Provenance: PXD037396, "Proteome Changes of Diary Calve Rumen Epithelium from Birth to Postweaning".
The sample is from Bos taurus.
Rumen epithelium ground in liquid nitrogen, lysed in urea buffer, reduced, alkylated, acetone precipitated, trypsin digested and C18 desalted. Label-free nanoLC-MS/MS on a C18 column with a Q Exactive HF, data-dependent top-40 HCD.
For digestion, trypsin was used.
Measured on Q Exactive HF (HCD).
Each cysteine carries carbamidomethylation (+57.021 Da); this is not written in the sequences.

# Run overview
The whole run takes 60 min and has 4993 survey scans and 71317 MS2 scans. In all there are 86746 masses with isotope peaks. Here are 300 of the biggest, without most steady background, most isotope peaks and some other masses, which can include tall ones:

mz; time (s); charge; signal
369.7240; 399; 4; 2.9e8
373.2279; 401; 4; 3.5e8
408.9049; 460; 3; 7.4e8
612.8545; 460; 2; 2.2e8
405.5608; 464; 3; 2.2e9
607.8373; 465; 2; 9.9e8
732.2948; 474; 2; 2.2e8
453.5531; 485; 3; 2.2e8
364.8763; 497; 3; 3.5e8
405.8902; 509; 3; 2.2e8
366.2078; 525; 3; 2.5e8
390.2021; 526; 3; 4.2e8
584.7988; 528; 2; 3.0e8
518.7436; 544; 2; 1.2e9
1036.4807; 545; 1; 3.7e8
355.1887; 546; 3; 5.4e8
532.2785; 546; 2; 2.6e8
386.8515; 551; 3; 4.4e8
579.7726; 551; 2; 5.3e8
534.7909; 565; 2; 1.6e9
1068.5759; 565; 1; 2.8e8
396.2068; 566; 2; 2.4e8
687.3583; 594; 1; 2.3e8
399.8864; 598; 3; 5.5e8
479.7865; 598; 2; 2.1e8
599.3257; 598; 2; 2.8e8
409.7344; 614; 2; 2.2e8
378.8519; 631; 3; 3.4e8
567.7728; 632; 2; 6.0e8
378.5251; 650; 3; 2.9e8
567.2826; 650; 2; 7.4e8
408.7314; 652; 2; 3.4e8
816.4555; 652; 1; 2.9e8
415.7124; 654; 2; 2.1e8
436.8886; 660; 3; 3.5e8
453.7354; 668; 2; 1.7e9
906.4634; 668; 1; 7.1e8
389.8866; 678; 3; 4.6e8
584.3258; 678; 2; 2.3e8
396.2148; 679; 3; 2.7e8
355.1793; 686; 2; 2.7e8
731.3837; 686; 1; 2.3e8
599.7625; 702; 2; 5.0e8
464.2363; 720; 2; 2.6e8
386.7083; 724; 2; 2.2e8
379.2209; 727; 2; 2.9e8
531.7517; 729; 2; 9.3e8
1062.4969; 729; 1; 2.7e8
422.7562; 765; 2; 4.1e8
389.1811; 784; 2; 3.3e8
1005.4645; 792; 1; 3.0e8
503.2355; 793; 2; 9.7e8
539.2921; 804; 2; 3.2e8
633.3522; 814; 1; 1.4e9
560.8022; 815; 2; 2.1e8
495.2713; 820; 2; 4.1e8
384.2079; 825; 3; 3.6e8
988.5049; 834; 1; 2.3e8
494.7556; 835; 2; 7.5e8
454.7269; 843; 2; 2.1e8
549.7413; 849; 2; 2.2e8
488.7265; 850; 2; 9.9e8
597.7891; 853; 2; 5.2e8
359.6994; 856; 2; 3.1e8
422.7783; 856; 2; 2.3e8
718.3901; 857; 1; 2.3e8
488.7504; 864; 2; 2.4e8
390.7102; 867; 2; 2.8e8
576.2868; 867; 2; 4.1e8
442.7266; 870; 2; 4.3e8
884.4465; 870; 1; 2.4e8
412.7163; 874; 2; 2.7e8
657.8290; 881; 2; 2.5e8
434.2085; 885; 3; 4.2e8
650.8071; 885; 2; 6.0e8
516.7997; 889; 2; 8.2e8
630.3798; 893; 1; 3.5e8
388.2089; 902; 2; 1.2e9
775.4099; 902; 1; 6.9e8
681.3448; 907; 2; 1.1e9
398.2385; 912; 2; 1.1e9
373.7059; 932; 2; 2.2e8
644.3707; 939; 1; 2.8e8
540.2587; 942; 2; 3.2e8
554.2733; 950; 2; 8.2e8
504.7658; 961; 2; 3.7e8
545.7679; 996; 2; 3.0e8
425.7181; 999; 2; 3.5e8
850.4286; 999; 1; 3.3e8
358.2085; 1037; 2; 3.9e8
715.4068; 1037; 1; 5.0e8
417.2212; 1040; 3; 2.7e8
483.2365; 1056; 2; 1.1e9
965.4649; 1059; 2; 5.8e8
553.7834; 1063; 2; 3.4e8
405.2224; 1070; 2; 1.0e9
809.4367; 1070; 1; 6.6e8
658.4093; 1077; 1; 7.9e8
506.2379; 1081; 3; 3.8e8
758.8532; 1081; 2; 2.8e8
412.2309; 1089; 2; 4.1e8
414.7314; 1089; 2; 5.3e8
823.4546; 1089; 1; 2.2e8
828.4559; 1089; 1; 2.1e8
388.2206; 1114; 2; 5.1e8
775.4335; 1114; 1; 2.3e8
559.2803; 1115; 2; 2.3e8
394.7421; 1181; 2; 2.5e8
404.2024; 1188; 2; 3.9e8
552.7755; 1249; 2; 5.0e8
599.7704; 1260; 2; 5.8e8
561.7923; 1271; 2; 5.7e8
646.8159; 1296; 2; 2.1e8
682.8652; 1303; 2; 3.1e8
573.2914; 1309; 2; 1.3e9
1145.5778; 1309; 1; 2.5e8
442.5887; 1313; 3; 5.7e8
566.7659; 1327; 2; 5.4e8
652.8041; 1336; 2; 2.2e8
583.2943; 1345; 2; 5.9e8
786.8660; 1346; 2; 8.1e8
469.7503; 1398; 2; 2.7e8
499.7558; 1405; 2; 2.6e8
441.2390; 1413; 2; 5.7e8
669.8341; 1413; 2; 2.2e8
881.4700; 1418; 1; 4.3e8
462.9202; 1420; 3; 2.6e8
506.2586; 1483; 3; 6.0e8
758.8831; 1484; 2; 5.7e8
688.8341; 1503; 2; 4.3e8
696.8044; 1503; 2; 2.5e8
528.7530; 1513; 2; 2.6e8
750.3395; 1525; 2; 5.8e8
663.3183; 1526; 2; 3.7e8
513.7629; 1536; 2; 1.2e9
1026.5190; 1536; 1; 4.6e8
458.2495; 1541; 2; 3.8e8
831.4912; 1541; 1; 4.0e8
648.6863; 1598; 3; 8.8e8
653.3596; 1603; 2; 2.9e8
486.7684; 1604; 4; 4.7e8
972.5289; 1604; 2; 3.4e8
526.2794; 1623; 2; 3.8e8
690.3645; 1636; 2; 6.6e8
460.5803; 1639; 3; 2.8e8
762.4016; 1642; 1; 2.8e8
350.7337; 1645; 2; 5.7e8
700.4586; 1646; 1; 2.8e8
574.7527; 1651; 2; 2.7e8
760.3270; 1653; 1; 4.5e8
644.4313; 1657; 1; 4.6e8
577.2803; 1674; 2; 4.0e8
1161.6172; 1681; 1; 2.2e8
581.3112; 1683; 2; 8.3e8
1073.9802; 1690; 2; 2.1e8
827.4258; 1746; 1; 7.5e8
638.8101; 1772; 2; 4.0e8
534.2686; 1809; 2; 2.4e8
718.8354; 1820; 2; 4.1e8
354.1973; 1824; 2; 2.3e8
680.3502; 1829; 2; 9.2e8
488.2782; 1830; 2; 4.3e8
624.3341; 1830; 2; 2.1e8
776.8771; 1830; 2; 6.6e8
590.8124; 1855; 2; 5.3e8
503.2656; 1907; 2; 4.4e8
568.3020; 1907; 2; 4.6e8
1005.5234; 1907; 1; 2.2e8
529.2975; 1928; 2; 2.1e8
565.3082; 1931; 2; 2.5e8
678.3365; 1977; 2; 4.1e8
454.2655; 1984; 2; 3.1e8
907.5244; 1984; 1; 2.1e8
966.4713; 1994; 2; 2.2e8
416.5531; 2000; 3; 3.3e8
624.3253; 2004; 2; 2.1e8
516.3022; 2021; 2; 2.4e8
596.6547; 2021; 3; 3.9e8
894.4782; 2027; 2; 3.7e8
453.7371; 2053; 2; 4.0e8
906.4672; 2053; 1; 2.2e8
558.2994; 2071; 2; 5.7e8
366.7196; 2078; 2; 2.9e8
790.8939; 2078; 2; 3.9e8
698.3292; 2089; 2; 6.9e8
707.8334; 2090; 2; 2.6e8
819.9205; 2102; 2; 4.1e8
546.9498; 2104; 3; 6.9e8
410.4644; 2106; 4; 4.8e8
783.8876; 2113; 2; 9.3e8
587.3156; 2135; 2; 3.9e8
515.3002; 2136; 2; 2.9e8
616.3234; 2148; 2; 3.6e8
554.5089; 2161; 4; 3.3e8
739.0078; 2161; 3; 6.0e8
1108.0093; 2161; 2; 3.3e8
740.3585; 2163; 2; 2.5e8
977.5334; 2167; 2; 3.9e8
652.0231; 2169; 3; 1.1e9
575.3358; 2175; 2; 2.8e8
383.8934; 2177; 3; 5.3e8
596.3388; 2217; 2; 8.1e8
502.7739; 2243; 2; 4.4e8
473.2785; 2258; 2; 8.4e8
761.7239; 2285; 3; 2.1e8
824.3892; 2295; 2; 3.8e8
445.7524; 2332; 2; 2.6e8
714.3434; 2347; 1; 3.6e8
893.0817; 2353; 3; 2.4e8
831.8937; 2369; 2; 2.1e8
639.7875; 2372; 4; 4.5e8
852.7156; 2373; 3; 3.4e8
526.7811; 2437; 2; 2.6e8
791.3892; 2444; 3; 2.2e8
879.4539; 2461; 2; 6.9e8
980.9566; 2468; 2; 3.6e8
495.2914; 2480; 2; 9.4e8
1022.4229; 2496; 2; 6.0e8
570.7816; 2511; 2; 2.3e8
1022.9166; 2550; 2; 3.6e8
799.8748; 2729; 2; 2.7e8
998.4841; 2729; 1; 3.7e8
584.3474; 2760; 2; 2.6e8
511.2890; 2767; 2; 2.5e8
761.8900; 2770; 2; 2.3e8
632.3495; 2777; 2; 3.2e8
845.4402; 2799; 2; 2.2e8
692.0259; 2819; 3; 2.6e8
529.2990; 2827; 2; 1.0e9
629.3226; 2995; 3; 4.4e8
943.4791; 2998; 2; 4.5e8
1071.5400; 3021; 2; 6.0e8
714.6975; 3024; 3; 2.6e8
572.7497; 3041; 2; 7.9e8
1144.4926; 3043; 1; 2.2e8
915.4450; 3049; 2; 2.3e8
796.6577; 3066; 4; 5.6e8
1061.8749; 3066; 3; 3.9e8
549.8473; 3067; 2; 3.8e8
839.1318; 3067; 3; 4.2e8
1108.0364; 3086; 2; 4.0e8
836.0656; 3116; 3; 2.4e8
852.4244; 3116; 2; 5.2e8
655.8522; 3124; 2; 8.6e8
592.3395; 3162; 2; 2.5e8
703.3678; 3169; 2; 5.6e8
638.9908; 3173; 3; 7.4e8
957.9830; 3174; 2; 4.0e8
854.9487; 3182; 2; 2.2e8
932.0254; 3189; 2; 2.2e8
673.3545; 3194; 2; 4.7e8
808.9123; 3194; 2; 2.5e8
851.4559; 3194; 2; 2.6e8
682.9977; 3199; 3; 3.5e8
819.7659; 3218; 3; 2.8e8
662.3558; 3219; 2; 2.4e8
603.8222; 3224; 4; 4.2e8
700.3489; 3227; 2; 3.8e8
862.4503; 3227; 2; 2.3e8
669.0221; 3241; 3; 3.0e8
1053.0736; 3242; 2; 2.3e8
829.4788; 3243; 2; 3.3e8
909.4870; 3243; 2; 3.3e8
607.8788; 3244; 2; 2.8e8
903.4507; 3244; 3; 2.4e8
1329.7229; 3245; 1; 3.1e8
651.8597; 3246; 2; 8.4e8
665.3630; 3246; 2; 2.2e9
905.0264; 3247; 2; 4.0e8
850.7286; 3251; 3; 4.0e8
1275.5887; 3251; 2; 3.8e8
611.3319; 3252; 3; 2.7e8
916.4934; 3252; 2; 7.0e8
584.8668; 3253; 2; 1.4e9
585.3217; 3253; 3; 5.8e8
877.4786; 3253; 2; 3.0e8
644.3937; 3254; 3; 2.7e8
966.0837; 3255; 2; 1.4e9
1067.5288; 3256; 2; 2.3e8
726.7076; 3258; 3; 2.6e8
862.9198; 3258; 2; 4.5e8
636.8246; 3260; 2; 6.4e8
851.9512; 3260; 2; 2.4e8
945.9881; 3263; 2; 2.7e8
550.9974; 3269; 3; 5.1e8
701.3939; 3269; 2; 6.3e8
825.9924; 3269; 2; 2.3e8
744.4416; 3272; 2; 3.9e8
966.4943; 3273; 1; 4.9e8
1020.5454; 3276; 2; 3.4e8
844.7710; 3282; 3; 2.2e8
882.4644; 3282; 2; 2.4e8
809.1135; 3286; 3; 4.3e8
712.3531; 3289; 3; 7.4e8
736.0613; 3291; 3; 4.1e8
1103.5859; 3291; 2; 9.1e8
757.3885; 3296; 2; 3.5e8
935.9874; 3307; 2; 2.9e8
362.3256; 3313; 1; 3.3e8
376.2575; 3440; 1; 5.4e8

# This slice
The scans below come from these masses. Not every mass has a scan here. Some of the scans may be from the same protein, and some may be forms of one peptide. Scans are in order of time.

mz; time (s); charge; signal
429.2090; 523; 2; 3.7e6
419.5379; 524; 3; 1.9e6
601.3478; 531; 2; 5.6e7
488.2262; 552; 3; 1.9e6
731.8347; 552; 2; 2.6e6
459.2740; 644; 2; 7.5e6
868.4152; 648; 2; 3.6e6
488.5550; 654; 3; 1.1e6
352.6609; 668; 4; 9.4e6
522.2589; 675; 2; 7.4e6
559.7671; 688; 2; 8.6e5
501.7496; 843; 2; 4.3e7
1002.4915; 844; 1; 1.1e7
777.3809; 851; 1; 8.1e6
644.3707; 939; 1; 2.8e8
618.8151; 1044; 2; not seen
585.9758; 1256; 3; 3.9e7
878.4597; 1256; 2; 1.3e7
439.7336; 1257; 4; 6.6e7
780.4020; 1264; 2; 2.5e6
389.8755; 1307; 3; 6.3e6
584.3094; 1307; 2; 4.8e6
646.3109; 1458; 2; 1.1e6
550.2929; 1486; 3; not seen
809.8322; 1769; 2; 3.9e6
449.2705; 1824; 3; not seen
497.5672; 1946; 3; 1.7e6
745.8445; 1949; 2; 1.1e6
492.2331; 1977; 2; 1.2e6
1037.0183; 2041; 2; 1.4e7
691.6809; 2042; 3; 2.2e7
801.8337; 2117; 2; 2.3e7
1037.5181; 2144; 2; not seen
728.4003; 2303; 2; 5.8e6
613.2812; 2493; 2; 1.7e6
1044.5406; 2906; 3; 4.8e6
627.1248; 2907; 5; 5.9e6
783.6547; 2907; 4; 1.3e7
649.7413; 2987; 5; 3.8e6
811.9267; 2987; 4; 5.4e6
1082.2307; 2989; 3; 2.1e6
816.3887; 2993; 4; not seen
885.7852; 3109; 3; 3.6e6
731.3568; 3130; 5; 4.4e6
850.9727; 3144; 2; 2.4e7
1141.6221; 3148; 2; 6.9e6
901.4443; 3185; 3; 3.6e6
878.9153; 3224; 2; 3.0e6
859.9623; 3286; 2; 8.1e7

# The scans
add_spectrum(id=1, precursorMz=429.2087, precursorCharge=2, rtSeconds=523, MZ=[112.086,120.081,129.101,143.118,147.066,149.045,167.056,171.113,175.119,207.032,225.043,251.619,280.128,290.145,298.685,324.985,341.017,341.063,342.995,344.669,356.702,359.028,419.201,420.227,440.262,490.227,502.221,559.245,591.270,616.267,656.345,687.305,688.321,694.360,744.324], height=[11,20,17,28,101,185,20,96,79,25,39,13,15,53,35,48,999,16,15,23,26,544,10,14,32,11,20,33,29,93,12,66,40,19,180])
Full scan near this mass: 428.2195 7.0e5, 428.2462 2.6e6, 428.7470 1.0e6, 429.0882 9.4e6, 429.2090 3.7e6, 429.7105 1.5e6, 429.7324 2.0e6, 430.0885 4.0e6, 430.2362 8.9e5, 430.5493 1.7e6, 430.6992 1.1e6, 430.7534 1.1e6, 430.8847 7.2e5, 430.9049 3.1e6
What it could be:
1. LGAGGPDDR 99%
Source protein: Plakophilin-3 (PKP3, Q08DQ0)
Assigned peaks: 112.086 immonium R-17; 143.118 a2; 171.113 b2; 175.119 y1; 251.619 y4^2; 280.128 y5^2; 290.145 y2; 502.221 y4; 559.245 y5; 616.267 y6; 687.305 y7; 744.324 y8

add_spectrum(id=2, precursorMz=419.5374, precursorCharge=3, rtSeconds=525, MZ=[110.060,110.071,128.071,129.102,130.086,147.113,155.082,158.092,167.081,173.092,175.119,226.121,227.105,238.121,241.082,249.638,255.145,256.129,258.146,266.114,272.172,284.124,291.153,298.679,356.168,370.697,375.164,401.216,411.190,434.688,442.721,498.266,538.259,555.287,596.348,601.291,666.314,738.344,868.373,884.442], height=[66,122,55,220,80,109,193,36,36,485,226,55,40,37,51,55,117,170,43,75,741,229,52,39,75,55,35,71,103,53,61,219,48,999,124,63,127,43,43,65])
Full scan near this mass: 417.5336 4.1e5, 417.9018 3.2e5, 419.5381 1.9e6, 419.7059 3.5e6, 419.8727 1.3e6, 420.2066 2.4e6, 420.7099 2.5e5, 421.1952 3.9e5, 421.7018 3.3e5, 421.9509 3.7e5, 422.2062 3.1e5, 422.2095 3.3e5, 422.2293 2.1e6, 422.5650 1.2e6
What it could be: unidentified

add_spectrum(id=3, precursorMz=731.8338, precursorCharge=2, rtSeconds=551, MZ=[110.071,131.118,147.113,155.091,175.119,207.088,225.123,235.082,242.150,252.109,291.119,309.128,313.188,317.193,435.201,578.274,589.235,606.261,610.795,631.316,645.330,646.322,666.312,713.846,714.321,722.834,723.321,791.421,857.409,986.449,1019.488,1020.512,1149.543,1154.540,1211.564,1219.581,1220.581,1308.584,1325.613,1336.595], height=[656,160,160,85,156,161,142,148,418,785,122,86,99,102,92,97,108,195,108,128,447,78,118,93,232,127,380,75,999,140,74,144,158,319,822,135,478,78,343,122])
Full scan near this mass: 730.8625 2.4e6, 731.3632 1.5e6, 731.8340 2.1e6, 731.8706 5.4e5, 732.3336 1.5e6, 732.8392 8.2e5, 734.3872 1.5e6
What it could be:
1. HNGPAEPDGAAEAAR 99%
Source protein: Plakophilin-3 (PKP3, Q08DQ0)
Assigned peaks: 110.071 immonium H; 175.119 y1; 235.082 b2-17; 252.109 b2; 291.119 b3-18; 309.128 b3; 317.193 y3; 589.235 b6-17; 606.261 b6; 645.330 y7; 722.834 parent-18^2; 723.321 parent-17^2; 857.409 y9; 986.449 y10; 1154.540 y12; 1211.564 y13; 1308.584 y14-17; 1325.613 y14

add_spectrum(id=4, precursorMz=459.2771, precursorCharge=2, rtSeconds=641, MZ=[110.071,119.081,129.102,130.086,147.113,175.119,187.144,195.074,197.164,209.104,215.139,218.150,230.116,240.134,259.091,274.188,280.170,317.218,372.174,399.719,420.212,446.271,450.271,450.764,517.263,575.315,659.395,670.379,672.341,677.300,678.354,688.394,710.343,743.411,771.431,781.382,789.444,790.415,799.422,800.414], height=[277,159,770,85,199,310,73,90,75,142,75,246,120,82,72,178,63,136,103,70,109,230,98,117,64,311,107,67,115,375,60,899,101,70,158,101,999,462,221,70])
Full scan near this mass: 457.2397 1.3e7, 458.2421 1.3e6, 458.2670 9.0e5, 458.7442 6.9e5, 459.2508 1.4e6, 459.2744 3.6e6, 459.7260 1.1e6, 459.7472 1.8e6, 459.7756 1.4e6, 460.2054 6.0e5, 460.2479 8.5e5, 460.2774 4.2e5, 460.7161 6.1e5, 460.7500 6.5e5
What it could be:
1. KTLEAISR 99%
Source protein: Medium-chain acyl-CoA ligase ACSF2, mitochondrial (ACSF2, Q17QJ1)
Assigned peaks: 175.119 y1; 446.271 y4; 450.271 parent-18^2; 450.764 parent-17^2; 575.315 y5; 670.379 y6-18; 688.394 y6; 771.431 y7-18; 789.444 y7

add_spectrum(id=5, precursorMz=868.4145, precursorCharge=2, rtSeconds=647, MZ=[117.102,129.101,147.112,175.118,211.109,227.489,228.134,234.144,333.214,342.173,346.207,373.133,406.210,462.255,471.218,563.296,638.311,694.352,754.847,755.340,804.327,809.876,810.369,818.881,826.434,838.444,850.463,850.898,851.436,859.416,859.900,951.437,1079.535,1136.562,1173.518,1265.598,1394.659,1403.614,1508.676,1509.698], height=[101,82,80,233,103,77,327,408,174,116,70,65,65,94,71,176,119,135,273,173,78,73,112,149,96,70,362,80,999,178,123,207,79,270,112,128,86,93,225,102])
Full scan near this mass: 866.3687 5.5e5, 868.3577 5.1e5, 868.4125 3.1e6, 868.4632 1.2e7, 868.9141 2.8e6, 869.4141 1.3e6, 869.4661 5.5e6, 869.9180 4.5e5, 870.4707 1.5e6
What it could be:
1. VQNEEGKCEVTEVSK 99%
Source protein: Activator of 90 kDa heat shock protein ATPase homolog 1 (AHSA1, Q3T0G3)
Assigned peaks: 129.101 y1-18; 147.112 y1; 211.109 b2-17; 228.134 b2; 234.144 y2; 333.214 y3; 342.173 b3; 373.133 int. NEE; 462.255 y4; 471.218 b4; 563.296 y5; 754.847 y13^2; 809.876 y14-18^2; 810.369 y14-17^2; 818.881 y14^2; 859.416 parent-18^2; 859.900 parent-17^2; 951.437 y8; 1079.535 y9; 1136.562 y10; 1173.518 b10; 1265.598 y11; 1394.659 y12; 1403.614 b12; 1508.676 y13

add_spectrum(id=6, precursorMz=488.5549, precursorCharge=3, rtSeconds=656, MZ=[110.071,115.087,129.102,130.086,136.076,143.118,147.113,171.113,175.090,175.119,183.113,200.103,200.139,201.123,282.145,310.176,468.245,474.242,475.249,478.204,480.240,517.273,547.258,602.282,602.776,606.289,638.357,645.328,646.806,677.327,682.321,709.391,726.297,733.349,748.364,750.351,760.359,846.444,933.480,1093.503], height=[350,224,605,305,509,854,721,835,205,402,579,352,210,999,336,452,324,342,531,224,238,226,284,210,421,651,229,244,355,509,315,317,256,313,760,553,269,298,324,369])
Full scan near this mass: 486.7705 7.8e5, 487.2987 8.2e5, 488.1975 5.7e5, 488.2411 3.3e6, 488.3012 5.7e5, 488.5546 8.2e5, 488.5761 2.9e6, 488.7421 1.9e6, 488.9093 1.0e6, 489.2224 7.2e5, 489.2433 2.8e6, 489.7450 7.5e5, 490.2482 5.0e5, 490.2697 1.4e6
What it could be:
1. HN[Deamidated]GPAEPDGAAEAAR 85%
2. something unlisted 15%
Source protein: Plakophilin-3 (PKP3, Q08DQ0)
Assigned peaks: 110.071 immonium H; 175.119 y1; 478.204 b5; 517.273 y5; 606.289 y13^2; 645.328 y7; 760.359 y8

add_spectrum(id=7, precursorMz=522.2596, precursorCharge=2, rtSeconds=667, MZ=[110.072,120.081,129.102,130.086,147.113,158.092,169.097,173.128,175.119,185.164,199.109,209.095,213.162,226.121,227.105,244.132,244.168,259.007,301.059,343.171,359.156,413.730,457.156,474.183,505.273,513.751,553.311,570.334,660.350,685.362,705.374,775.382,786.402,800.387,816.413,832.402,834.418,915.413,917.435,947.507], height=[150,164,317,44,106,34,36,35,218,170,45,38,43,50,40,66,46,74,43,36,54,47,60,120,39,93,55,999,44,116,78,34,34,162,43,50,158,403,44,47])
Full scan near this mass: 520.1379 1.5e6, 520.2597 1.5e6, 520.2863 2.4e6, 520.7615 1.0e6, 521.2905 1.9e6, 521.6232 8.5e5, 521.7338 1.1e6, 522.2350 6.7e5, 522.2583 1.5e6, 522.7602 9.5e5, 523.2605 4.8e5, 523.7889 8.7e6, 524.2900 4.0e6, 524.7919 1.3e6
What it could be:
1. KDDDPLNAR 99%
Source protein: Collagen alpha-2(VI) chain (COL6A2, A0AAA9TXG2)
Assigned peaks: 158.092 y1-17; 175.119 y1; 226.121 b2-18; 227.105 b2-17; 244.132 b2; 343.171 y3-17; 359.156 b3; 457.156 b4-17; 474.183 b4; 513.751 parent-17^2; 553.311 y5-17; 570.334 y5; 685.362 y6; 800.387 y7; 915.413 y8

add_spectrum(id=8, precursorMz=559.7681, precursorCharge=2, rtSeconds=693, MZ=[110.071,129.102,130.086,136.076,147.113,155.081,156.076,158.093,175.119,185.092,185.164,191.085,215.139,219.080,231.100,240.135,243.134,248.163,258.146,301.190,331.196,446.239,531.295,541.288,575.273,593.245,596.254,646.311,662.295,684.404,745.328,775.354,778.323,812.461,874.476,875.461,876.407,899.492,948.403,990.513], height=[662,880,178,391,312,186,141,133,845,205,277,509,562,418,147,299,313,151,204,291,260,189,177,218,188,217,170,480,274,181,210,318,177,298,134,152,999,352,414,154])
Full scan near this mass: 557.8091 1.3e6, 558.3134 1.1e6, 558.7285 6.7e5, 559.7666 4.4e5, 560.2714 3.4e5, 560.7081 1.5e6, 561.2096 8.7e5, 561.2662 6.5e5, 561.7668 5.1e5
What it could be:
1. LETEAEEAAR 99%
Source protein: Transient receptor potential cation channel subfamily M member 4 (TRPM4, A0AAA9TX06)
Assigned peaks: 158.093 y1-17; 175.119 y1; 215.139 a2; 243.134 b2; 446.239 y4; 575.273 y5; 646.311 y6; 775.354 y7; 876.407 y8

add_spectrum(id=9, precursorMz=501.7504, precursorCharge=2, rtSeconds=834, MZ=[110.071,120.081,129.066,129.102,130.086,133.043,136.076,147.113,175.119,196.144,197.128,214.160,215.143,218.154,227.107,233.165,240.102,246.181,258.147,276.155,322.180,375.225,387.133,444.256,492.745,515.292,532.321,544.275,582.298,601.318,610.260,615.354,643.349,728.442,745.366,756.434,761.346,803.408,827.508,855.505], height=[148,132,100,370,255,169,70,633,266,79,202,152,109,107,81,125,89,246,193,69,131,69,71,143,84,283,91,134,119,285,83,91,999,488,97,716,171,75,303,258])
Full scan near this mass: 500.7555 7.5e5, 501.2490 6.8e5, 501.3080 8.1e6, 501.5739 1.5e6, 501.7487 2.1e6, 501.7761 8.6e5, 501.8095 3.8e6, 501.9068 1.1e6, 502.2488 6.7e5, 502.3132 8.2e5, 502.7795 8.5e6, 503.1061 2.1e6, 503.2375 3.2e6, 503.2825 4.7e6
What it could be:
1. QICPEVEK 99%
Source protein: Medium-chain acyl-CoA ligase ACSF2, mitochondrial (ACSF2, Q17QJ1)
Assigned peaks: 129.102 y1-18; 130.086 y1-17; 133.043 immonium C(cam); 147.113 y1; 258.147 y2-18; 276.155 y2; 375.225 y3; 387.133 int. CPE; 492.745 parent-18^2; 601.318 y5; 610.260 b5-18; 761.346 y6

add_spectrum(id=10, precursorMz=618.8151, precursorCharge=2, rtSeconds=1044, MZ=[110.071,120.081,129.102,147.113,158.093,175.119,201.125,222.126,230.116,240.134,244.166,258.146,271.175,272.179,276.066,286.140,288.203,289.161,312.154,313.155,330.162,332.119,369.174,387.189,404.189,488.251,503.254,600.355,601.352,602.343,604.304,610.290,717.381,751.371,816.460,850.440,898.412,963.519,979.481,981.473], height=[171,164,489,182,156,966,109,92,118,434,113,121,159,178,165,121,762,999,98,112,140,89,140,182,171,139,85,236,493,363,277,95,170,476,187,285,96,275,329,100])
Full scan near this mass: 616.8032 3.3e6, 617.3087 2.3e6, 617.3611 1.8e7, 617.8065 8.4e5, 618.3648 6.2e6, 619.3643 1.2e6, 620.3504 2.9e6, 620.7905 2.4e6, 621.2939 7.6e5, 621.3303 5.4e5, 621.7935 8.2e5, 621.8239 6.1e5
What it could be:
1. EKEVFTVN[Deamidated]NR 90%
2. EKEVFTVNN[Deamidated]R 10%
The site of the modification is ambiguous.
Source protein: Lysosome-associated membrane glycoprotein 2 (LAMP2, F6RXB9)
Assigned peaks (first sequence): 120.081 immonium F; 158.093 y1-17; 175.119 y1; 201.125 int. TV; 240.134 b2-18; 258.146 b2; 289.161 y2; 369.174 b3-18; 387.189 b3; 404.189 y3; 503.254 y4; 604.304 y5; 751.371 y6; 850.440 y7; 979.481 y8

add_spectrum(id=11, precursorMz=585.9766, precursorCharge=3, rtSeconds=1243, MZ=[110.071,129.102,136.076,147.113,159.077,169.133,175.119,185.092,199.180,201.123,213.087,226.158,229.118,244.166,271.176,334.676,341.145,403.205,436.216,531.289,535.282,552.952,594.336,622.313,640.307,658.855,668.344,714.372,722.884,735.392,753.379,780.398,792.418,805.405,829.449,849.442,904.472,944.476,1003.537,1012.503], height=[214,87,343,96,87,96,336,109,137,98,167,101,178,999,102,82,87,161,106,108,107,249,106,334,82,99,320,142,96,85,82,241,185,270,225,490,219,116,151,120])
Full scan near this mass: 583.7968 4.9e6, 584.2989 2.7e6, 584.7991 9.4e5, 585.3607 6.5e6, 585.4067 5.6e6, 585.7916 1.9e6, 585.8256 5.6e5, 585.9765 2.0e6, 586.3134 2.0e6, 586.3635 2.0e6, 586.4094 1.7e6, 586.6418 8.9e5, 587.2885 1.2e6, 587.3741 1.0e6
What it could be:
1. VPDQEALVVHHENIR 99%
Source protein: Medium-chain acyl-CoA ligase ACSF2, mitochondrial (ACSF2, Q17QJ1)
Assigned peaks: 110.071 immonium H; 169.133 a2; 175.119 y1; 271.176 y2-17; 334.676 y5^2; 341.145 int. PDQ; 403.205 y6^2; 531.289 y4; 552.952 y14^3; 594.336 y10^2; 658.855 y11^2; 668.344 y5; 714.372 y12-17^2; 722.884 y12^2; 753.379 b7; 780.398 y13^2; 805.405 y6; 904.472 y7; 1003.537 y8

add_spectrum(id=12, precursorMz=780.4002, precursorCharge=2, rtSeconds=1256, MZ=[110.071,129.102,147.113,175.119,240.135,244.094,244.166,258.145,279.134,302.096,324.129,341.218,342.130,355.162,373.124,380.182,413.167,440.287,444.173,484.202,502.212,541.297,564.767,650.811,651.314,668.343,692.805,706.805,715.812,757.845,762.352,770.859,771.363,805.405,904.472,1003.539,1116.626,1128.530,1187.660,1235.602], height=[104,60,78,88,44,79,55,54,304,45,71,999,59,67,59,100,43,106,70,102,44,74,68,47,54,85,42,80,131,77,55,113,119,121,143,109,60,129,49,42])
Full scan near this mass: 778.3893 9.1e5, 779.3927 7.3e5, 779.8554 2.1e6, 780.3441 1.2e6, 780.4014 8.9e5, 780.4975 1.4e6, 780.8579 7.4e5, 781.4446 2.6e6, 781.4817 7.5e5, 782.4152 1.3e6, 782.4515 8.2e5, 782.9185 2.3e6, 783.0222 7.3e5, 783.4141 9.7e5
Relative to scan 11, this peptide measures about 196.12 Da lighter. Recurring here: that scan's y1, y5, y6, y7 and y8.
What it could be:
1. DQEALVVHHENIR 99%
Source protein: Medium-chain acyl-CoA ligase ACSF2, mitochondrial (ACSF2, Q17QJ1)
Assigned peaks: 110.071 immonium H; 175.119 y1; 244.094 b2; 444.173 b4; 651.314 y5-17; 668.343 y5; 805.405 y6; 904.472 y7; 1003.539 y8; 1116.626 y9; 1187.660 y10

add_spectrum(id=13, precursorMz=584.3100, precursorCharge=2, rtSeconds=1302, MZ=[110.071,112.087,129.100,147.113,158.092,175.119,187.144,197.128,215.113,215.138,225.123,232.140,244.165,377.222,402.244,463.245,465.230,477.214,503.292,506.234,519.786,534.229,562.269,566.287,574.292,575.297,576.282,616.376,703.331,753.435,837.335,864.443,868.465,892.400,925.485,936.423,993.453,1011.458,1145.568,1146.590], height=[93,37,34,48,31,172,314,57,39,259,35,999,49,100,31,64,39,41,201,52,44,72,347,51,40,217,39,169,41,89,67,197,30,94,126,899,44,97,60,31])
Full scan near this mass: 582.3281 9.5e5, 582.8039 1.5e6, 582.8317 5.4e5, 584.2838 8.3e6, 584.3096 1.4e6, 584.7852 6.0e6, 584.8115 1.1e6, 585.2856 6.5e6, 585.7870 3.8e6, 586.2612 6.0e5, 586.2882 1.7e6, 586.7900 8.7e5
What it could be:
1. ELGDHITNLR 99%
Source protein: Ferritin heavy chain (FTH1, O46414)
Assigned peaks: 110.071 immonium H; 112.087 immonium R-17; 158.092 y1-17; 175.119 y1; 215.138 a2; 225.123 b2-18; 377.222 y6^2; 402.244 y3; 463.245 y8^2; 503.292 y4; 519.786 y9^2; 534.229 b5-18; 575.297 parent-18^2; 616.376 y5; 753.435 y6; 868.465 y7; 925.485 y8

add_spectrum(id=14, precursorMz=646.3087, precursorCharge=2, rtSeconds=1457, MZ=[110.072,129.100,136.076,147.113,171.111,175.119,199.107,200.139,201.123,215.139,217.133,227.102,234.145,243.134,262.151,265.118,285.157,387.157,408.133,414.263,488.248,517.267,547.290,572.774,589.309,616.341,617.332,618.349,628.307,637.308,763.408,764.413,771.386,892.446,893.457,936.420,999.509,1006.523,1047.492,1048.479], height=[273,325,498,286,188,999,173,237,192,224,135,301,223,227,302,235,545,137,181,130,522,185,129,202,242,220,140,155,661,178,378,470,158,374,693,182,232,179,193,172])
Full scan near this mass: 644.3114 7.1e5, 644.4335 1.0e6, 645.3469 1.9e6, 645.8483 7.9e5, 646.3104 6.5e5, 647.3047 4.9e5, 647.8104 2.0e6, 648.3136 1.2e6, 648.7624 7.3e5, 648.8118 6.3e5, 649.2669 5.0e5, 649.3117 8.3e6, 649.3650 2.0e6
What it could be:
1. YEDLSHLAESK 99%
Source protein: Utrophin (UTRN, A0AAA9TJR2)
Assigned peaks: 110.072 immonium H; 136.076 immonium Y; 147.113 y1; 234.145 y2; 265.118 a2; 408.133 b3; 637.308 parent-18^2; 771.386 y7; 999.509 y9

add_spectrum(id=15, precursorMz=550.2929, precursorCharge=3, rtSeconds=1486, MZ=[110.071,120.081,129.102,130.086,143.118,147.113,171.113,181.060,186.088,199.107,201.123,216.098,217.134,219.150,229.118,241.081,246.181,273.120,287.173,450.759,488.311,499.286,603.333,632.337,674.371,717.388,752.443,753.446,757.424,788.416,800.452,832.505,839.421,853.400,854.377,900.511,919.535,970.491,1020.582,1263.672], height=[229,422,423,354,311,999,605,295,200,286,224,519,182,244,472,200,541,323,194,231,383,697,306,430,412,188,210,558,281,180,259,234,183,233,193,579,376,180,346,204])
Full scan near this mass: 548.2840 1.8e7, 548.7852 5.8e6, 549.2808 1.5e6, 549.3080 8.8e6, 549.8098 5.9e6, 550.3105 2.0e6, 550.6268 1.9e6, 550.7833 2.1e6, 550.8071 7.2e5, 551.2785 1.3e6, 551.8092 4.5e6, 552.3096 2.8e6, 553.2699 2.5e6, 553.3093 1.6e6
What it could be:
1. SQGLGGETSTFRPIAK 90%
Source protein: Plakophilin-3 (PKP3, Q08DQ0)
Assigned peaks: 120.081 immonium F; 129.102 y1-18; 130.086 y1-17; 147.113 y1; 201.123 y2-17; 216.098 b2; 273.120 b3; 632.337 y12^2; 717.388 y14^2; 832.505 y7; 919.535 y8; 1020.582 y9; 1263.672 y12

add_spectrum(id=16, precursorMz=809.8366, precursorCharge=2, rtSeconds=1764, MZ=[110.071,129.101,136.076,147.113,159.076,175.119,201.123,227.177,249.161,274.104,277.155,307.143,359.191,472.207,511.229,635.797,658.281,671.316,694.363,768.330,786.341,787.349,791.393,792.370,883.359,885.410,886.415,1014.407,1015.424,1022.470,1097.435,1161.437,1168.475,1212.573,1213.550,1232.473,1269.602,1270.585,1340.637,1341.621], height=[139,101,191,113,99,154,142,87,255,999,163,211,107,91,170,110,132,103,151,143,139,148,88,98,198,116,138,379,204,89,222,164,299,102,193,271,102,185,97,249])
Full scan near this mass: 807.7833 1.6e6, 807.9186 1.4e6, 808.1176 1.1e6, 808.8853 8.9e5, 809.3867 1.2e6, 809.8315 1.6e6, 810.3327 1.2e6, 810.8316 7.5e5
What it could be:
1. TGDIAM[Oxidation]MDEQGFCK 85%
2. TGDIAMM[Oxidation]DEQGFCK 5%
The site of the modification is ambiguous.
Source protein: Medium-chain acyl-CoA ligase ACSF2, mitochondrial (ACSF2, Q17QJ1)
Assigned peaks (first sequence): 129.101 y1-18; 147.113 y1; 159.076 b2; 274.104 b3; 307.143 y2; 511.229 y4; 768.330 y6; 883.359 y7; 1014.407 y8; 1097.435 y9-64; 1161.437 y9; 1168.475 y10-64; 1232.473 y10

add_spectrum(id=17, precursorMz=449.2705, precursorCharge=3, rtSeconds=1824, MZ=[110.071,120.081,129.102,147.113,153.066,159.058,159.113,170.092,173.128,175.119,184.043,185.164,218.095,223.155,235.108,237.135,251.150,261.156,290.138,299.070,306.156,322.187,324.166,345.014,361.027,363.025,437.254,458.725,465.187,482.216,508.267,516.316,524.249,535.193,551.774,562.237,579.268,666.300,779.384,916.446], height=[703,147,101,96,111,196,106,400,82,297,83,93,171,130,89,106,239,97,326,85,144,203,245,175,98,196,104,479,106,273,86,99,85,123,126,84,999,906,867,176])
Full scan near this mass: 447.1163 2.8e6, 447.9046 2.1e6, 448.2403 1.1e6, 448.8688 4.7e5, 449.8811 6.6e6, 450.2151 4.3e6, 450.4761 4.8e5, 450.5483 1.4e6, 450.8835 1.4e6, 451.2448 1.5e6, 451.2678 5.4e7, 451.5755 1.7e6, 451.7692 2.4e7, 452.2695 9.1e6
What it could be:
1. VLHASLQSILHK 60%
2. something unlisted 40%
Source protein: Exosome component 7 (EXOSC7, A0AAA9SD78), if the peptide is right
Assigned peaks: 110.071 immonium H; 129.102 y1-18; 147.113 y1; 185.164 a2
Probably co-isolated: NMSVHLSPCFR, 3+, precursor 449.88. Ions: 175.119 y1; 322.187 y2; 482.216 y3; 579.268 y4; 666.300 y5; 779.384 y6; 916.446 y7

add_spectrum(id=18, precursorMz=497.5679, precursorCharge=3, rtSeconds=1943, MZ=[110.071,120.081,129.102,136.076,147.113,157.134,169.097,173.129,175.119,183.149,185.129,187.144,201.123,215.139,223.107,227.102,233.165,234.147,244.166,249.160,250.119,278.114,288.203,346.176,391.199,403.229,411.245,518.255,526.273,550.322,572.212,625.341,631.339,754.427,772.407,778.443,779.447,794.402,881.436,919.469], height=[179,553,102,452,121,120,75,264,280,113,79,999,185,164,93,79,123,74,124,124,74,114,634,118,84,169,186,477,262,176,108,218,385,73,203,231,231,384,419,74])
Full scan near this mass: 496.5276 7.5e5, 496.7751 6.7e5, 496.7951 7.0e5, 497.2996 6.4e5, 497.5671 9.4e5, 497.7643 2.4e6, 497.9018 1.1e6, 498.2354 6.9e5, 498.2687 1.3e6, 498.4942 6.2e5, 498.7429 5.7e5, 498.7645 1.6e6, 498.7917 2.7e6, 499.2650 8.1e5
What it could be:
1. CPENAFFVDHVR 99%
Source protein: Unconventional myosin-Ic (MYO1C, Q27966)
Assigned peaks: 110.071 immonium H; 120.081 immonium F; 175.119 y1; 411.245 y3; 526.273 y4; 572.212 b5; 625.341 y5; 772.407 y6; 919.469 y7

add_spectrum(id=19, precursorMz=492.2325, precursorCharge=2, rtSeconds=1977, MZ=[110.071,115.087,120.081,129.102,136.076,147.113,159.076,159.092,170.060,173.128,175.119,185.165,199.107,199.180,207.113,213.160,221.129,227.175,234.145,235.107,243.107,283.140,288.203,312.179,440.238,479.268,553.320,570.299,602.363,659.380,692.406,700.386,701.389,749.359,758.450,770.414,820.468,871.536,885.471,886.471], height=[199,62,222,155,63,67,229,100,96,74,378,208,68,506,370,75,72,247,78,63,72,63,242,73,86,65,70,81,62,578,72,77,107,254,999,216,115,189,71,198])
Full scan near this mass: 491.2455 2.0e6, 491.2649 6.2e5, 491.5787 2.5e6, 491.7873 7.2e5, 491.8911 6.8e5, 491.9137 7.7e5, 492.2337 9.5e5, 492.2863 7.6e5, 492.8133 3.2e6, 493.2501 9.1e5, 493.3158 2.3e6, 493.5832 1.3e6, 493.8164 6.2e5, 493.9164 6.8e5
What it could be:
1. SFSMQDLR 90%
Source protein: Receptor expression-enhancing protein 4 (REEP4, Q3ZCI8)
Assigned peaks: 120.081 immonium F; 175.119 y1; 207.113 a2; 235.107 b2; 288.203 y2; 749.359 y6
Probably co-isolated: ACNQLGQFLQHR, 3+, precursor 491.24. Ions: 312.179 y2; 440.238 y3; 553.320 y4; 700.386 y5; 885.471 y7

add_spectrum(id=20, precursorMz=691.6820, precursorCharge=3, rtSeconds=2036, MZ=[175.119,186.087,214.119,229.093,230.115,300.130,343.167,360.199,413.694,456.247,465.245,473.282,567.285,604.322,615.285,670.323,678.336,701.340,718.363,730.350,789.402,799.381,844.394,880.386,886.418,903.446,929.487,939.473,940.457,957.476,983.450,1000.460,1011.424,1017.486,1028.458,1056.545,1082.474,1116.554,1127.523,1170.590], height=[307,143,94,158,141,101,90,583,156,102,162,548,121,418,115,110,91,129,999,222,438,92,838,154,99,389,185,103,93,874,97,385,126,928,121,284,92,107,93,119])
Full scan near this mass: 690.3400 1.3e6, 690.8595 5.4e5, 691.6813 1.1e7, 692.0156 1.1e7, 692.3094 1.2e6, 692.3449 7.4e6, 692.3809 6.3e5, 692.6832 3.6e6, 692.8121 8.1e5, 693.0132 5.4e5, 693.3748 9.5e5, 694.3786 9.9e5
What it could be:
1. GATLSHYNIVNNANMIGQR 99%
Source protein: Medium-chain acyl-CoA ligase ACSF2, mitochondrial (ACSF2, Q17QJ1)
Assigned peaks: 175.119 y1; 186.087 int. NA; 214.119 int. VN; 229.093 int. NN; 230.115 b3; 300.130 int. NNA; 360.199 y3; 413.694 b8-18^2; 473.282 y4; 567.285 b6; 604.322 y5; 678.336 b13^2; 701.340 y6-17; 718.363 y6; 730.350 b7; 789.402 y7; 844.394 b8; 886.418 y8-17; 903.446 y8; 929.487 a9; 939.473 b9-18; 940.457 b9-17; 957.476 b9; 1000.460 y9-17; 1017.486 y9; 1056.545 b10; 1116.554 y10; 1170.590 b11

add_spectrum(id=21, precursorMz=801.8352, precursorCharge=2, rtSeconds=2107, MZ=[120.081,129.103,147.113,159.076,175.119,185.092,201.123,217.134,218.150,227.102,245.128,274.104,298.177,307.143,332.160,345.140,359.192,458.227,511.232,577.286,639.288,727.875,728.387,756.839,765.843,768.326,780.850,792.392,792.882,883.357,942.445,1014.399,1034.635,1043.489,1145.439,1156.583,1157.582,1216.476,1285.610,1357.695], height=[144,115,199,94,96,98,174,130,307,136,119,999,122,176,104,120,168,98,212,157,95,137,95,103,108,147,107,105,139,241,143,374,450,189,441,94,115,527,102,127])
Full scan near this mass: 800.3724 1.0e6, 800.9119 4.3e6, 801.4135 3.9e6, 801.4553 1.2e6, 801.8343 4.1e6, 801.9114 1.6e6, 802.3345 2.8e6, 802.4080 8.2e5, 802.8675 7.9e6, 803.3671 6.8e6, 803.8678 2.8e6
Against scan 16, this peptide measures about 16.00 Da lighter. The peaks in common include scan 16's b2, b3, y1, y2, y4, y6, y7 and y8. Shifted by that mass: scan 16's y9 to 1145.439, y10 to 1216.476.
What it could be:
1. TGDIAMMDEQGFCK 99%
Source protein: Medium-chain acyl-CoA ligase ACSF2, mitochondrial (ACSF2, Q17QJ1)
Assigned peaks: 120.081 immonium F; 129.103 y1-18; 147.113 y1; 159.076 b2; 274.104 b3; 307.143 y2; 458.227 b5; 511.232 y4; 639.288 y5; 768.326 y6; 883.357 y7; 1014.399 y8; 1145.439 y9; 1216.476 y10

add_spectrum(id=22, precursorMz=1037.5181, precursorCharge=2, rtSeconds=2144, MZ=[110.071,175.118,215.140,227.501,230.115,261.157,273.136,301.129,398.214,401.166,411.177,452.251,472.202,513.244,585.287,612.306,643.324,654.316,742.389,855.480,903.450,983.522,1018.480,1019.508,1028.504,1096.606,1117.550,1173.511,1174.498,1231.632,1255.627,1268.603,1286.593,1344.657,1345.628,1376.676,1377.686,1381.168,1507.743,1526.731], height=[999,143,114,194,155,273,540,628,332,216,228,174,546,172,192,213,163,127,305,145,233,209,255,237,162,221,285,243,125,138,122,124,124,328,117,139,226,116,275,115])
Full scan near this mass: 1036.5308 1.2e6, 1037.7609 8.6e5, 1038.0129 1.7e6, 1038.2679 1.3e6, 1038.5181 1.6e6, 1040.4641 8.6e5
Against scan 20, the neutral mass is about 1.00 Da heavier. Recurring here: that scan's b3, y1 and y8. Moved by the same mass: scan 20's y9 to 1018.480, y10 to 1117.550.
What it could be:
1. GATLSHYNIVN[Deamidated]NANMIGQR 80%
2. something unlisted 20%
Source protein: Medium-chain acyl-CoA ligase ACSF2, mitochondrial (ACSF2, Q17QJ1), if the peptide is right
Assigned peaks: 110.071 immonium H; 175.118 y1; 230.115 b3; 643.324 b12^2; 903.450 y8; 1018.480 y9; 1028.504 parent-18^2; 1117.550 y10; 1268.603 b12-17; 1507.743 y13

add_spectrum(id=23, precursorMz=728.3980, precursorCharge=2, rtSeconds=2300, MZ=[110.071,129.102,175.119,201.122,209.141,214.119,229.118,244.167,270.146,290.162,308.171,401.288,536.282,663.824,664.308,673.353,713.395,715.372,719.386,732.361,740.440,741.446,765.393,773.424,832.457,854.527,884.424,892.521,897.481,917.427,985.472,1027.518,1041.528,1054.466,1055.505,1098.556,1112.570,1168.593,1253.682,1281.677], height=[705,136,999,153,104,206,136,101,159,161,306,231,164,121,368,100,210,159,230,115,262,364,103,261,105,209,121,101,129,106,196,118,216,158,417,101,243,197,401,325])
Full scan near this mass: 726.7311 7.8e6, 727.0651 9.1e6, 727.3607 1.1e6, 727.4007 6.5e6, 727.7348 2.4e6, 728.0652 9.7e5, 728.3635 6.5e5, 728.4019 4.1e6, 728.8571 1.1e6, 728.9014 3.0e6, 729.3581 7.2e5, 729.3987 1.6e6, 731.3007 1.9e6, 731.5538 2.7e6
What it could be: not identified

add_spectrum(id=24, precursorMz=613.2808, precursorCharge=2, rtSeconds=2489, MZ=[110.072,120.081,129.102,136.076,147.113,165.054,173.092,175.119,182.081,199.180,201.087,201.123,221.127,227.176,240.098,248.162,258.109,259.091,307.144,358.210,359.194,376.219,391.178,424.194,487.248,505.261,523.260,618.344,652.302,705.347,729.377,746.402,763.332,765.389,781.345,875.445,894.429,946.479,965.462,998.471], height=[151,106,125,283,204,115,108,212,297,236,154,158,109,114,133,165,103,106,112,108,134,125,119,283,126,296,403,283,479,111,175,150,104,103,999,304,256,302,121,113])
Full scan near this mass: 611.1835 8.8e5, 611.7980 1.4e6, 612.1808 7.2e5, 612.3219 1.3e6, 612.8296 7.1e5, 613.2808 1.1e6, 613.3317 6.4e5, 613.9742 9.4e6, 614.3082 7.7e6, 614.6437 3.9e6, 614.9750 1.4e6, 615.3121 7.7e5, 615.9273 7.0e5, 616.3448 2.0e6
What it could be: not identified
A peptide near this m/z would explain some peaks: HSQAVEELAEQLEQTK, 3+, precursor 613.97. Ions: 147.113 y1; 248.162 y2; 376.219 y3; 424.194 b4; 505.261 y4; 523.260 b5; 618.344 y5; 652.302 b6; 746.402 y6; 781.345 b7; 875.445 y7; 894.429 b8; 946.479 y8; 965.462 b9

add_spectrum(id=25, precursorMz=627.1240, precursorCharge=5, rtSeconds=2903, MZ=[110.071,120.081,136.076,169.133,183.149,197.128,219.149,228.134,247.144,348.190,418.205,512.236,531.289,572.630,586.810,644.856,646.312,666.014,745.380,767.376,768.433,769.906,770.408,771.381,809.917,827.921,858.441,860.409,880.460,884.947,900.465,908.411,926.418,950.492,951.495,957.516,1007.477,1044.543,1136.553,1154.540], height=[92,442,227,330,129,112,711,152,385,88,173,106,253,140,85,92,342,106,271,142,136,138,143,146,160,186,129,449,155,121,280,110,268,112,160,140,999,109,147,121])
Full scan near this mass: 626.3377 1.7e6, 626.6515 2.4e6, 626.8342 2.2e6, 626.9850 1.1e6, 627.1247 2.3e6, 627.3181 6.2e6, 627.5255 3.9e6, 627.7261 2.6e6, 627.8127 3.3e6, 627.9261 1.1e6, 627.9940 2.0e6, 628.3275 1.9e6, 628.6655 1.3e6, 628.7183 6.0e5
What it could be:
1. SSGELDHTVPLPVGGFSYVQGHVGLHLSNK 90%
Source protein: Medium-chain acyl-CoA ligase ACSF2, mitochondrial (ACSF2, Q17QJ1)
Assigned peaks: 110.071 immonium H; 120.081 immonium F; 136.076 immonium Y; 348.190 y3; 512.236 b10^2; 531.289 y10^2; 586.810 y11-17^2; 644.856 y12^2; 666.014 y19^3; 768.433 y7; 769.906 y14^2; 770.408 y14^2+i; 900.465 y17^2; 908.411 b9-18; 926.418 b9; 1044.543 y10-17; 1136.553 b11

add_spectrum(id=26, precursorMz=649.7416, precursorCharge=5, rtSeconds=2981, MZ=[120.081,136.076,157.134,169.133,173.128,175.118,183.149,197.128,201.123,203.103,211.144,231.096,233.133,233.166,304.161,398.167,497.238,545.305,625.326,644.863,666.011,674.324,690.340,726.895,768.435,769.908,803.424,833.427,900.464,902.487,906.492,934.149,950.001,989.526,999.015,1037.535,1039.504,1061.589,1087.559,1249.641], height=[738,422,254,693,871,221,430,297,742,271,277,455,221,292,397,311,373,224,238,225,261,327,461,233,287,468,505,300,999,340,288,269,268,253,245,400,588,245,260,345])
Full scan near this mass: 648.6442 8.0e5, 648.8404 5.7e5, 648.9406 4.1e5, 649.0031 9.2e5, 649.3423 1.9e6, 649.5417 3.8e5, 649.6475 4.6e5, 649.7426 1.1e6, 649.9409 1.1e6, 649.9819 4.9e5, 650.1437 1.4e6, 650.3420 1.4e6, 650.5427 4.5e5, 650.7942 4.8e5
Against scan 25, this peptide measures about 113.09 Da heavier. Shared peaks include that scan's y7, y12^2, y14^2, y17^2 and y19^3. Moved by the same mass: scan 25's b9 to 1039.504 (b10 here), b11 to 1249.641 (b12 here).
What it could be:
1. LSSGELDHTVPLPVGGFSYVQGHVGLHLSNK 90%
Source protein: Medium-chain acyl-CoA ligase ACSF2, mitochondrial (ACSF2, Q17QJ1)
Assigned peaks: 120.081 immonium F; 136.076 immonium Y; 169.133 int. VP-28; 173.128 a2; 183.149 int. PL-28; 197.128 int. VP; 201.123 b2; 211.144 int. PL; 497.238 int. FSYV; 625.326 b12^2; 644.863 y12^2; 666.011 y19^3; 768.435 y7; 769.908 y14^2; 900.464 y17^2; 950.001 y18^2; 989.526 y19-18^2; 1039.504 b10; 1061.589 y10; 1249.641 b12

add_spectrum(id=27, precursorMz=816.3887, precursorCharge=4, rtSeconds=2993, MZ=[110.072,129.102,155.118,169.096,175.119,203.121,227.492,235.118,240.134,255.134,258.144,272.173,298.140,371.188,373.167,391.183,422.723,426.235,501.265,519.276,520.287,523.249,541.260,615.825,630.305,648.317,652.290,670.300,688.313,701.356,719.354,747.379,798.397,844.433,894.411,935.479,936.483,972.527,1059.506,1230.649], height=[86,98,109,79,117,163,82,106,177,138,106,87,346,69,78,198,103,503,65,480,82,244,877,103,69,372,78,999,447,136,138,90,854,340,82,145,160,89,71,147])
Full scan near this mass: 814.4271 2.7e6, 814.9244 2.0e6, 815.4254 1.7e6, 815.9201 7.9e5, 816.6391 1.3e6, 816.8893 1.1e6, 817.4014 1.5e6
What it could be:
1. VMPHTEAQIVNTETGTLTELNTPGELCIR and a calcium ion in place of two protons (+37.947 Da), position not fixed by the fragments 40%
2. something unlisted 60%
Source protein: Medium-chain acyl-CoA ligase ACSF2, mitochondrial (ACSF2, Q17QJ1), if the peptide is right
Assigned peaks: 110.072 immonium H; 175.119 y1; 203.121 a2; 422.723 y7^2; 747.379 y6; 844.433 y7; 894.411 b8; 1059.506 y9

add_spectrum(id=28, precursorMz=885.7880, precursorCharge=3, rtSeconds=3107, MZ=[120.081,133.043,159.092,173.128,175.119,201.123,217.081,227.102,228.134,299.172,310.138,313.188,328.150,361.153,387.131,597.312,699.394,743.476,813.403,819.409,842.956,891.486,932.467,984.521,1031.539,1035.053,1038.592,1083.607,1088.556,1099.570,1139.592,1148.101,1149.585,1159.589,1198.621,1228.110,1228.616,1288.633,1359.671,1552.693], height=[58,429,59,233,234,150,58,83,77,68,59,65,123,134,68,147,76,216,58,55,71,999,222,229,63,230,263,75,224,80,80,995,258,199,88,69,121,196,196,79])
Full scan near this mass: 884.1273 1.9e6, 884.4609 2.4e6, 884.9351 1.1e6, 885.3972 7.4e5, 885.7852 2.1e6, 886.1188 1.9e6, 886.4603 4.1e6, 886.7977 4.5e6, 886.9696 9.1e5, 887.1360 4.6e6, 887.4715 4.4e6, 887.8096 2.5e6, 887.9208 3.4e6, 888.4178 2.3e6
What it could be:
1. SLCPETWPTWTGRPQDGVTVLVR 99%
Source protein: Unconventional myosin-Ic (MYO1C, Q27966)
Assigned peaks: 133.043 immonium C(cam); 159.092 immonium W; 173.128 a2; 175.119 y1; 201.123 b2; 227.102 int. PE; 310.138 int. PET-18; 328.150 int. PET; 361.153 b3; 387.131 int. CPE; 699.394 y13^2; 743.476 y7; 842.956 y15^2; 891.486 y16^2; 984.521 y17^2; 1035.053 y18^2; 1083.607 y10; 1099.570 y19^2; 1139.592 y20-17^2; 1148.101 y20^2; 1228.110 y21^2; 1228.616 y21^2+i

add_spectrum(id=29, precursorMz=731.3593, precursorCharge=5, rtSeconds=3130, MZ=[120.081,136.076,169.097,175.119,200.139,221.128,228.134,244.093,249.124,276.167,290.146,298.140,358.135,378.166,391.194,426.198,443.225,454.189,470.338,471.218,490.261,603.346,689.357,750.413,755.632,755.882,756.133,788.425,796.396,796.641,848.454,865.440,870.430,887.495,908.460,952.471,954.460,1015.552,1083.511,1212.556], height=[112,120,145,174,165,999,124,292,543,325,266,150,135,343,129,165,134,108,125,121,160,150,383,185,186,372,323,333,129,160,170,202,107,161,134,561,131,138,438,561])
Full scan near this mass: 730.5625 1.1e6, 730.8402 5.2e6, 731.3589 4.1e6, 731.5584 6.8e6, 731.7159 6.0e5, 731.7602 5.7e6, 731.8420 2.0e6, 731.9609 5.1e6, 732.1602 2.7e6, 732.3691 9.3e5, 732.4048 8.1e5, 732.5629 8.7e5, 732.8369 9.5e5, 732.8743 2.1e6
What it could be:
1. GGENIYPAELEDFFHTHPQVQEVQVVGVKDDR 90%
Source protein: Medium-chain acyl-CoA ligase ACSF2, mitochondrial (ACSF2, Q17QJ1)
Assigned peaks: 120.081 immonium F; 136.076 immonium Y; 175.119 y1; 244.093 b3; 290.146 y2; 298.140 int. PAE; 358.135 b4; 443.225 a5; 454.189 b5-17; 471.218 b5; 689.357 y6; 788.425 y7; 848.454 y15^2; 870.430 y22^3; 887.495 y8; 1015.552 y9
Probably co-isolated: TFEMSDFIVDTR, 2+, precursor 730.83. Ions: 249.124 b2; 276.167 y2; 378.166 b3; 391.194 y3; 490.261 y4; 603.346 y5; 750.413 y6; 865.440 y7; 952.471 y8; 1083.511 y9; 1212.556 y10

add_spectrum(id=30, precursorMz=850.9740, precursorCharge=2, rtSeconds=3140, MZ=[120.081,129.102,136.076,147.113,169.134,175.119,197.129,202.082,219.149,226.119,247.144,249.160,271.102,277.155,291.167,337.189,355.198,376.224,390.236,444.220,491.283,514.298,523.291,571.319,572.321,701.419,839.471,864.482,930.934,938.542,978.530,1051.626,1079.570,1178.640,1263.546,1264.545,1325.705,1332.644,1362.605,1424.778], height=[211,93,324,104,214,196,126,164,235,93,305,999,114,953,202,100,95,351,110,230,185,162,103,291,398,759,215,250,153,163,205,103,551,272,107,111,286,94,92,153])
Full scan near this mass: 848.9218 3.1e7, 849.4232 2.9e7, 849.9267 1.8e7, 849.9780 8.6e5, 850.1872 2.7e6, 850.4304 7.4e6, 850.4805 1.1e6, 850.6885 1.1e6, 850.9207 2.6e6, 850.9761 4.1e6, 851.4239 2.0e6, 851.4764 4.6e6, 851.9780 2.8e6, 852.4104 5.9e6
What it could be:
1. YIVFVTNYPLTVSGK 90%
Source protein: Medium-chain acyl-CoA ligase ACSF2, mitochondrial (ACSF2, Q17QJ1)
Assigned peaks: 120.081 immonium F; 129.102 y1-18; 136.076 immonium Y; 147.113 y1; 219.149 int. VF-28; 247.144 int. VF; 249.160 a2; 277.155 b2; 291.167 y3; 376.224 b3; 390.236 y4; 491.283 y5; 523.291 b4; 701.419 y7; 864.482 y8; 978.530 y9; 1079.570 y10; 1178.640 y11; 1325.705 y12; 1424.778 y13

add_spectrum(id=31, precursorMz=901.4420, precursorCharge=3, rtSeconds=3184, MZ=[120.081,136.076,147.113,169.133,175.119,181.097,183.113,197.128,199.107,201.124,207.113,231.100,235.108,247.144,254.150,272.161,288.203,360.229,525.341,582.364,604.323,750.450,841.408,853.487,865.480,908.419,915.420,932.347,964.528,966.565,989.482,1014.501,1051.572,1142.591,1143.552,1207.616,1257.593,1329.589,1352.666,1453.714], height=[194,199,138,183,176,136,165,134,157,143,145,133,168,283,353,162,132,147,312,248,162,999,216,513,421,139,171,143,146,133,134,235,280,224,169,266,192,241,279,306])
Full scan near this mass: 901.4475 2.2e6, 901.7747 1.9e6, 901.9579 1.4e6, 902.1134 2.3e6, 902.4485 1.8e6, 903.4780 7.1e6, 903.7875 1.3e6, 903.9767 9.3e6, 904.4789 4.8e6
What it could be:
1. TEFTQGMILPTMN[Deamidated]GESVDPAGPPALK 85%
2. something unlisted 15%
Source protein: Activator of 90 kDa heat shock protein ATPase homolog 1 (AHSA1, Q3T0G3)
Assigned peaks: 120.081 immonium F; 147.113 y1; 231.100 b2; 525.341 y5; 582.364 y6; 750.450 y8; 841.408 y17^2; 865.480 y9; 908.419 b8; 964.528 y10; 1051.572 y11; 1352.666 y14

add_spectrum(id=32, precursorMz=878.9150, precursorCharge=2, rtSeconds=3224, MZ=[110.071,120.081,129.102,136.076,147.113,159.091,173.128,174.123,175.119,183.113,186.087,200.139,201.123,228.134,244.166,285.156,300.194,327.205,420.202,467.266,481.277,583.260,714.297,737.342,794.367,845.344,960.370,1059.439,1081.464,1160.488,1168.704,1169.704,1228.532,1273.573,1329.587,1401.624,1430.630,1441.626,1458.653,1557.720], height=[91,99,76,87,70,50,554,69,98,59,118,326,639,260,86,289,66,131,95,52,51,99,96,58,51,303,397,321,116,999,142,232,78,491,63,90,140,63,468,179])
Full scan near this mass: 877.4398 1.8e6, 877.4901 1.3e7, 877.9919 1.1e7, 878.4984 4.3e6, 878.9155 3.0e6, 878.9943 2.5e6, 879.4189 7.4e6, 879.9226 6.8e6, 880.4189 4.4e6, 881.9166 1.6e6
What it could be:
1. NLVTTFSNMDDMLQK 90%
Source protein: Collagen type XV alpha 1 chain (COL15A1, F1MUC5)
Assigned peaks: 120.081 immonium F; 129.102 y1-18; 147.113 y1; 200.139 a2; 228.134 b2; 327.205 b3; 1081.464 y9; 1228.532 y10; 1329.587 y11; 1430.630 y12

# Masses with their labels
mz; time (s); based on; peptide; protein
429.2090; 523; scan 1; LGAGGPDDR; PKP3
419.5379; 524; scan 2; not assigned; -
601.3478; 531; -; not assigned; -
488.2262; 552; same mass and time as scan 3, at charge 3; HNGPAEPDGAAEAAR; PKP3
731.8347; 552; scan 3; HNGPAEPDGAAEAAR; PKP3
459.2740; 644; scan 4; KTLEAISR; ACSF2
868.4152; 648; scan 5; VQNEEGKCEVTEVSK; AHSA1
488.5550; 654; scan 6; HN[Deamidated]GPAEPDGAAEAAR; PKP3
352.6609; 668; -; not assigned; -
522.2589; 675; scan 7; KDDDPLNAR; COL6A2
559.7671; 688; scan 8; LETEAEEAAR; TRPM4
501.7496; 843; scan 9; QICPEVEK; ACSF2
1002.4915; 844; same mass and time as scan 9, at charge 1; QICPEVEK; ACSF2
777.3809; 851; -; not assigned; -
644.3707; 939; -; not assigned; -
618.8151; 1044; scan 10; EKEVFTVN[Deamidated]NR (site uncertain); LAMP2
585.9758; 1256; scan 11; VPDQEALVVHHENIR; ACSF2
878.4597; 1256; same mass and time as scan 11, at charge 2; VPDQEALVVHHENIR; ACSF2
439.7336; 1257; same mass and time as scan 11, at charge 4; VPDQEALVVHHENIR; ACSF2
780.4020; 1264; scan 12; DQEALVVHHENIR; ACSF2
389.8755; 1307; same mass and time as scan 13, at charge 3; ELGDHITNLR; FTH1
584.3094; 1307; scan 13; ELGDHITNLR; FTH1
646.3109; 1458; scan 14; YEDLSHLAESK; UTRN
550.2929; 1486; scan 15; SQGLGGETSTFRPIAK; PKP3
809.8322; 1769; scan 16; TGDIAM[Oxidation]MDEQGFCK (site uncertain); ACSF2
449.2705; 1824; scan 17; VLHASLQSILHK (uncertain); EXOSC7, if the peptide is right
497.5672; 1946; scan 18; CPENAFFVDHVR; MYO1C
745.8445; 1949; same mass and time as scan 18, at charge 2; CPENAFFVDHVR; MYO1C
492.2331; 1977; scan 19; SFSMQDLR; REEP4
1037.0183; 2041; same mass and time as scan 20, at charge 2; GATLSHYNIVNNANMIGQR; ACSF2
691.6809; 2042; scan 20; GATLSHYNIVNNANMIGQR; ACSF2
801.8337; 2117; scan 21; TGDIAMMDEQGFCK; ACSF2
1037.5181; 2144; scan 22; GATLSHYNIVN[Deamidated]NANMIGQR (uncertain); ACSF2, if the peptide is right
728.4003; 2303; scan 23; not assigned; -
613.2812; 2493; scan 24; not assigned; -
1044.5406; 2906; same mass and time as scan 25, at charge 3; SSGELDHTVPLPVGGFSYVQGHVGLHLSNK; ACSF2
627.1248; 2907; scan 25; SSGELDHTVPLPVGGFSYVQGHVGLHLSNK; ACSF2
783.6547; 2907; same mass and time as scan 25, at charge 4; SSGELDHTVPLPVGGFSYVQGHVGLHLSNK; ACSF2
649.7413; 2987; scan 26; LSSGELDHTVPLPVGGFSYVQGHVGLHLSNK; ACSF2
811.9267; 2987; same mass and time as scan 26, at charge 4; LSSGELDHTVPLPVGGFSYVQGHVGLHLSNK; ACSF2
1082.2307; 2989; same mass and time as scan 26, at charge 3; LSSGELDHTVPLPVGGFSYVQGHVGLHLSNK; ACSF2
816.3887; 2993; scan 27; VMPHTEAQIVNTETGTLTELNTPGELCIR + a calcium ion in place of two protons (+37.947 Da) (site open) (only a guess); ACSF2, if the peptide is right
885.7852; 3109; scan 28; SLCPETWPTWTGRPQDGVTVLVR; MYO1C
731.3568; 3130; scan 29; GGENIYPAELEDFFHTHPQVQEVQVVGVKDDR; ACSF2
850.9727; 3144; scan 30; YIVFVTNYPLTVSGK; ACSF2
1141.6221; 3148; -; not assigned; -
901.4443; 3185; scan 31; TEFTQGMILPTMN[Deamidated]GESVDPAGPPALK; AHSA1
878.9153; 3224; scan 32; NLVTTFSNMDDMLQK; COL15A1
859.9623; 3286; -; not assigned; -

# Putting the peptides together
- Scans 1, 3, 6 and 15: 3 peptides of Plakophilin-3 (PKP3, Q08DQ0). These scans cover residues 63-77, 95-110 and 185-193 of its 793 residues.
- Scans 4, 9, 11, 12, 16, 20, 21, 25, 26, 29 and 30: 10 peptides of Medium-chain acyl-CoA ligase ACSF2, mitochondrial (ACSF2, Q17QJ1). These scans cover residues 42-72, 85-99, 192-199, 272-290, 340-347, 491-504, 516-547 and 585-599 of its 615 residues. Scans 22 and 27 may belong here too.
- Scans 5 and 31: 2 peptides of Activator of 90 kDa heat shock protein ATPase homolog 1 (AHSA1, Q3T0G3). These scans cover residues 49-63 and 157-182 of its 338 residues.
- Scans 18 and 28: 2 peptides of Unconventional myosin-Ic (MYO1C, Q27966). These scans cover residues 677-699 and 802-813 of its 1063 residues.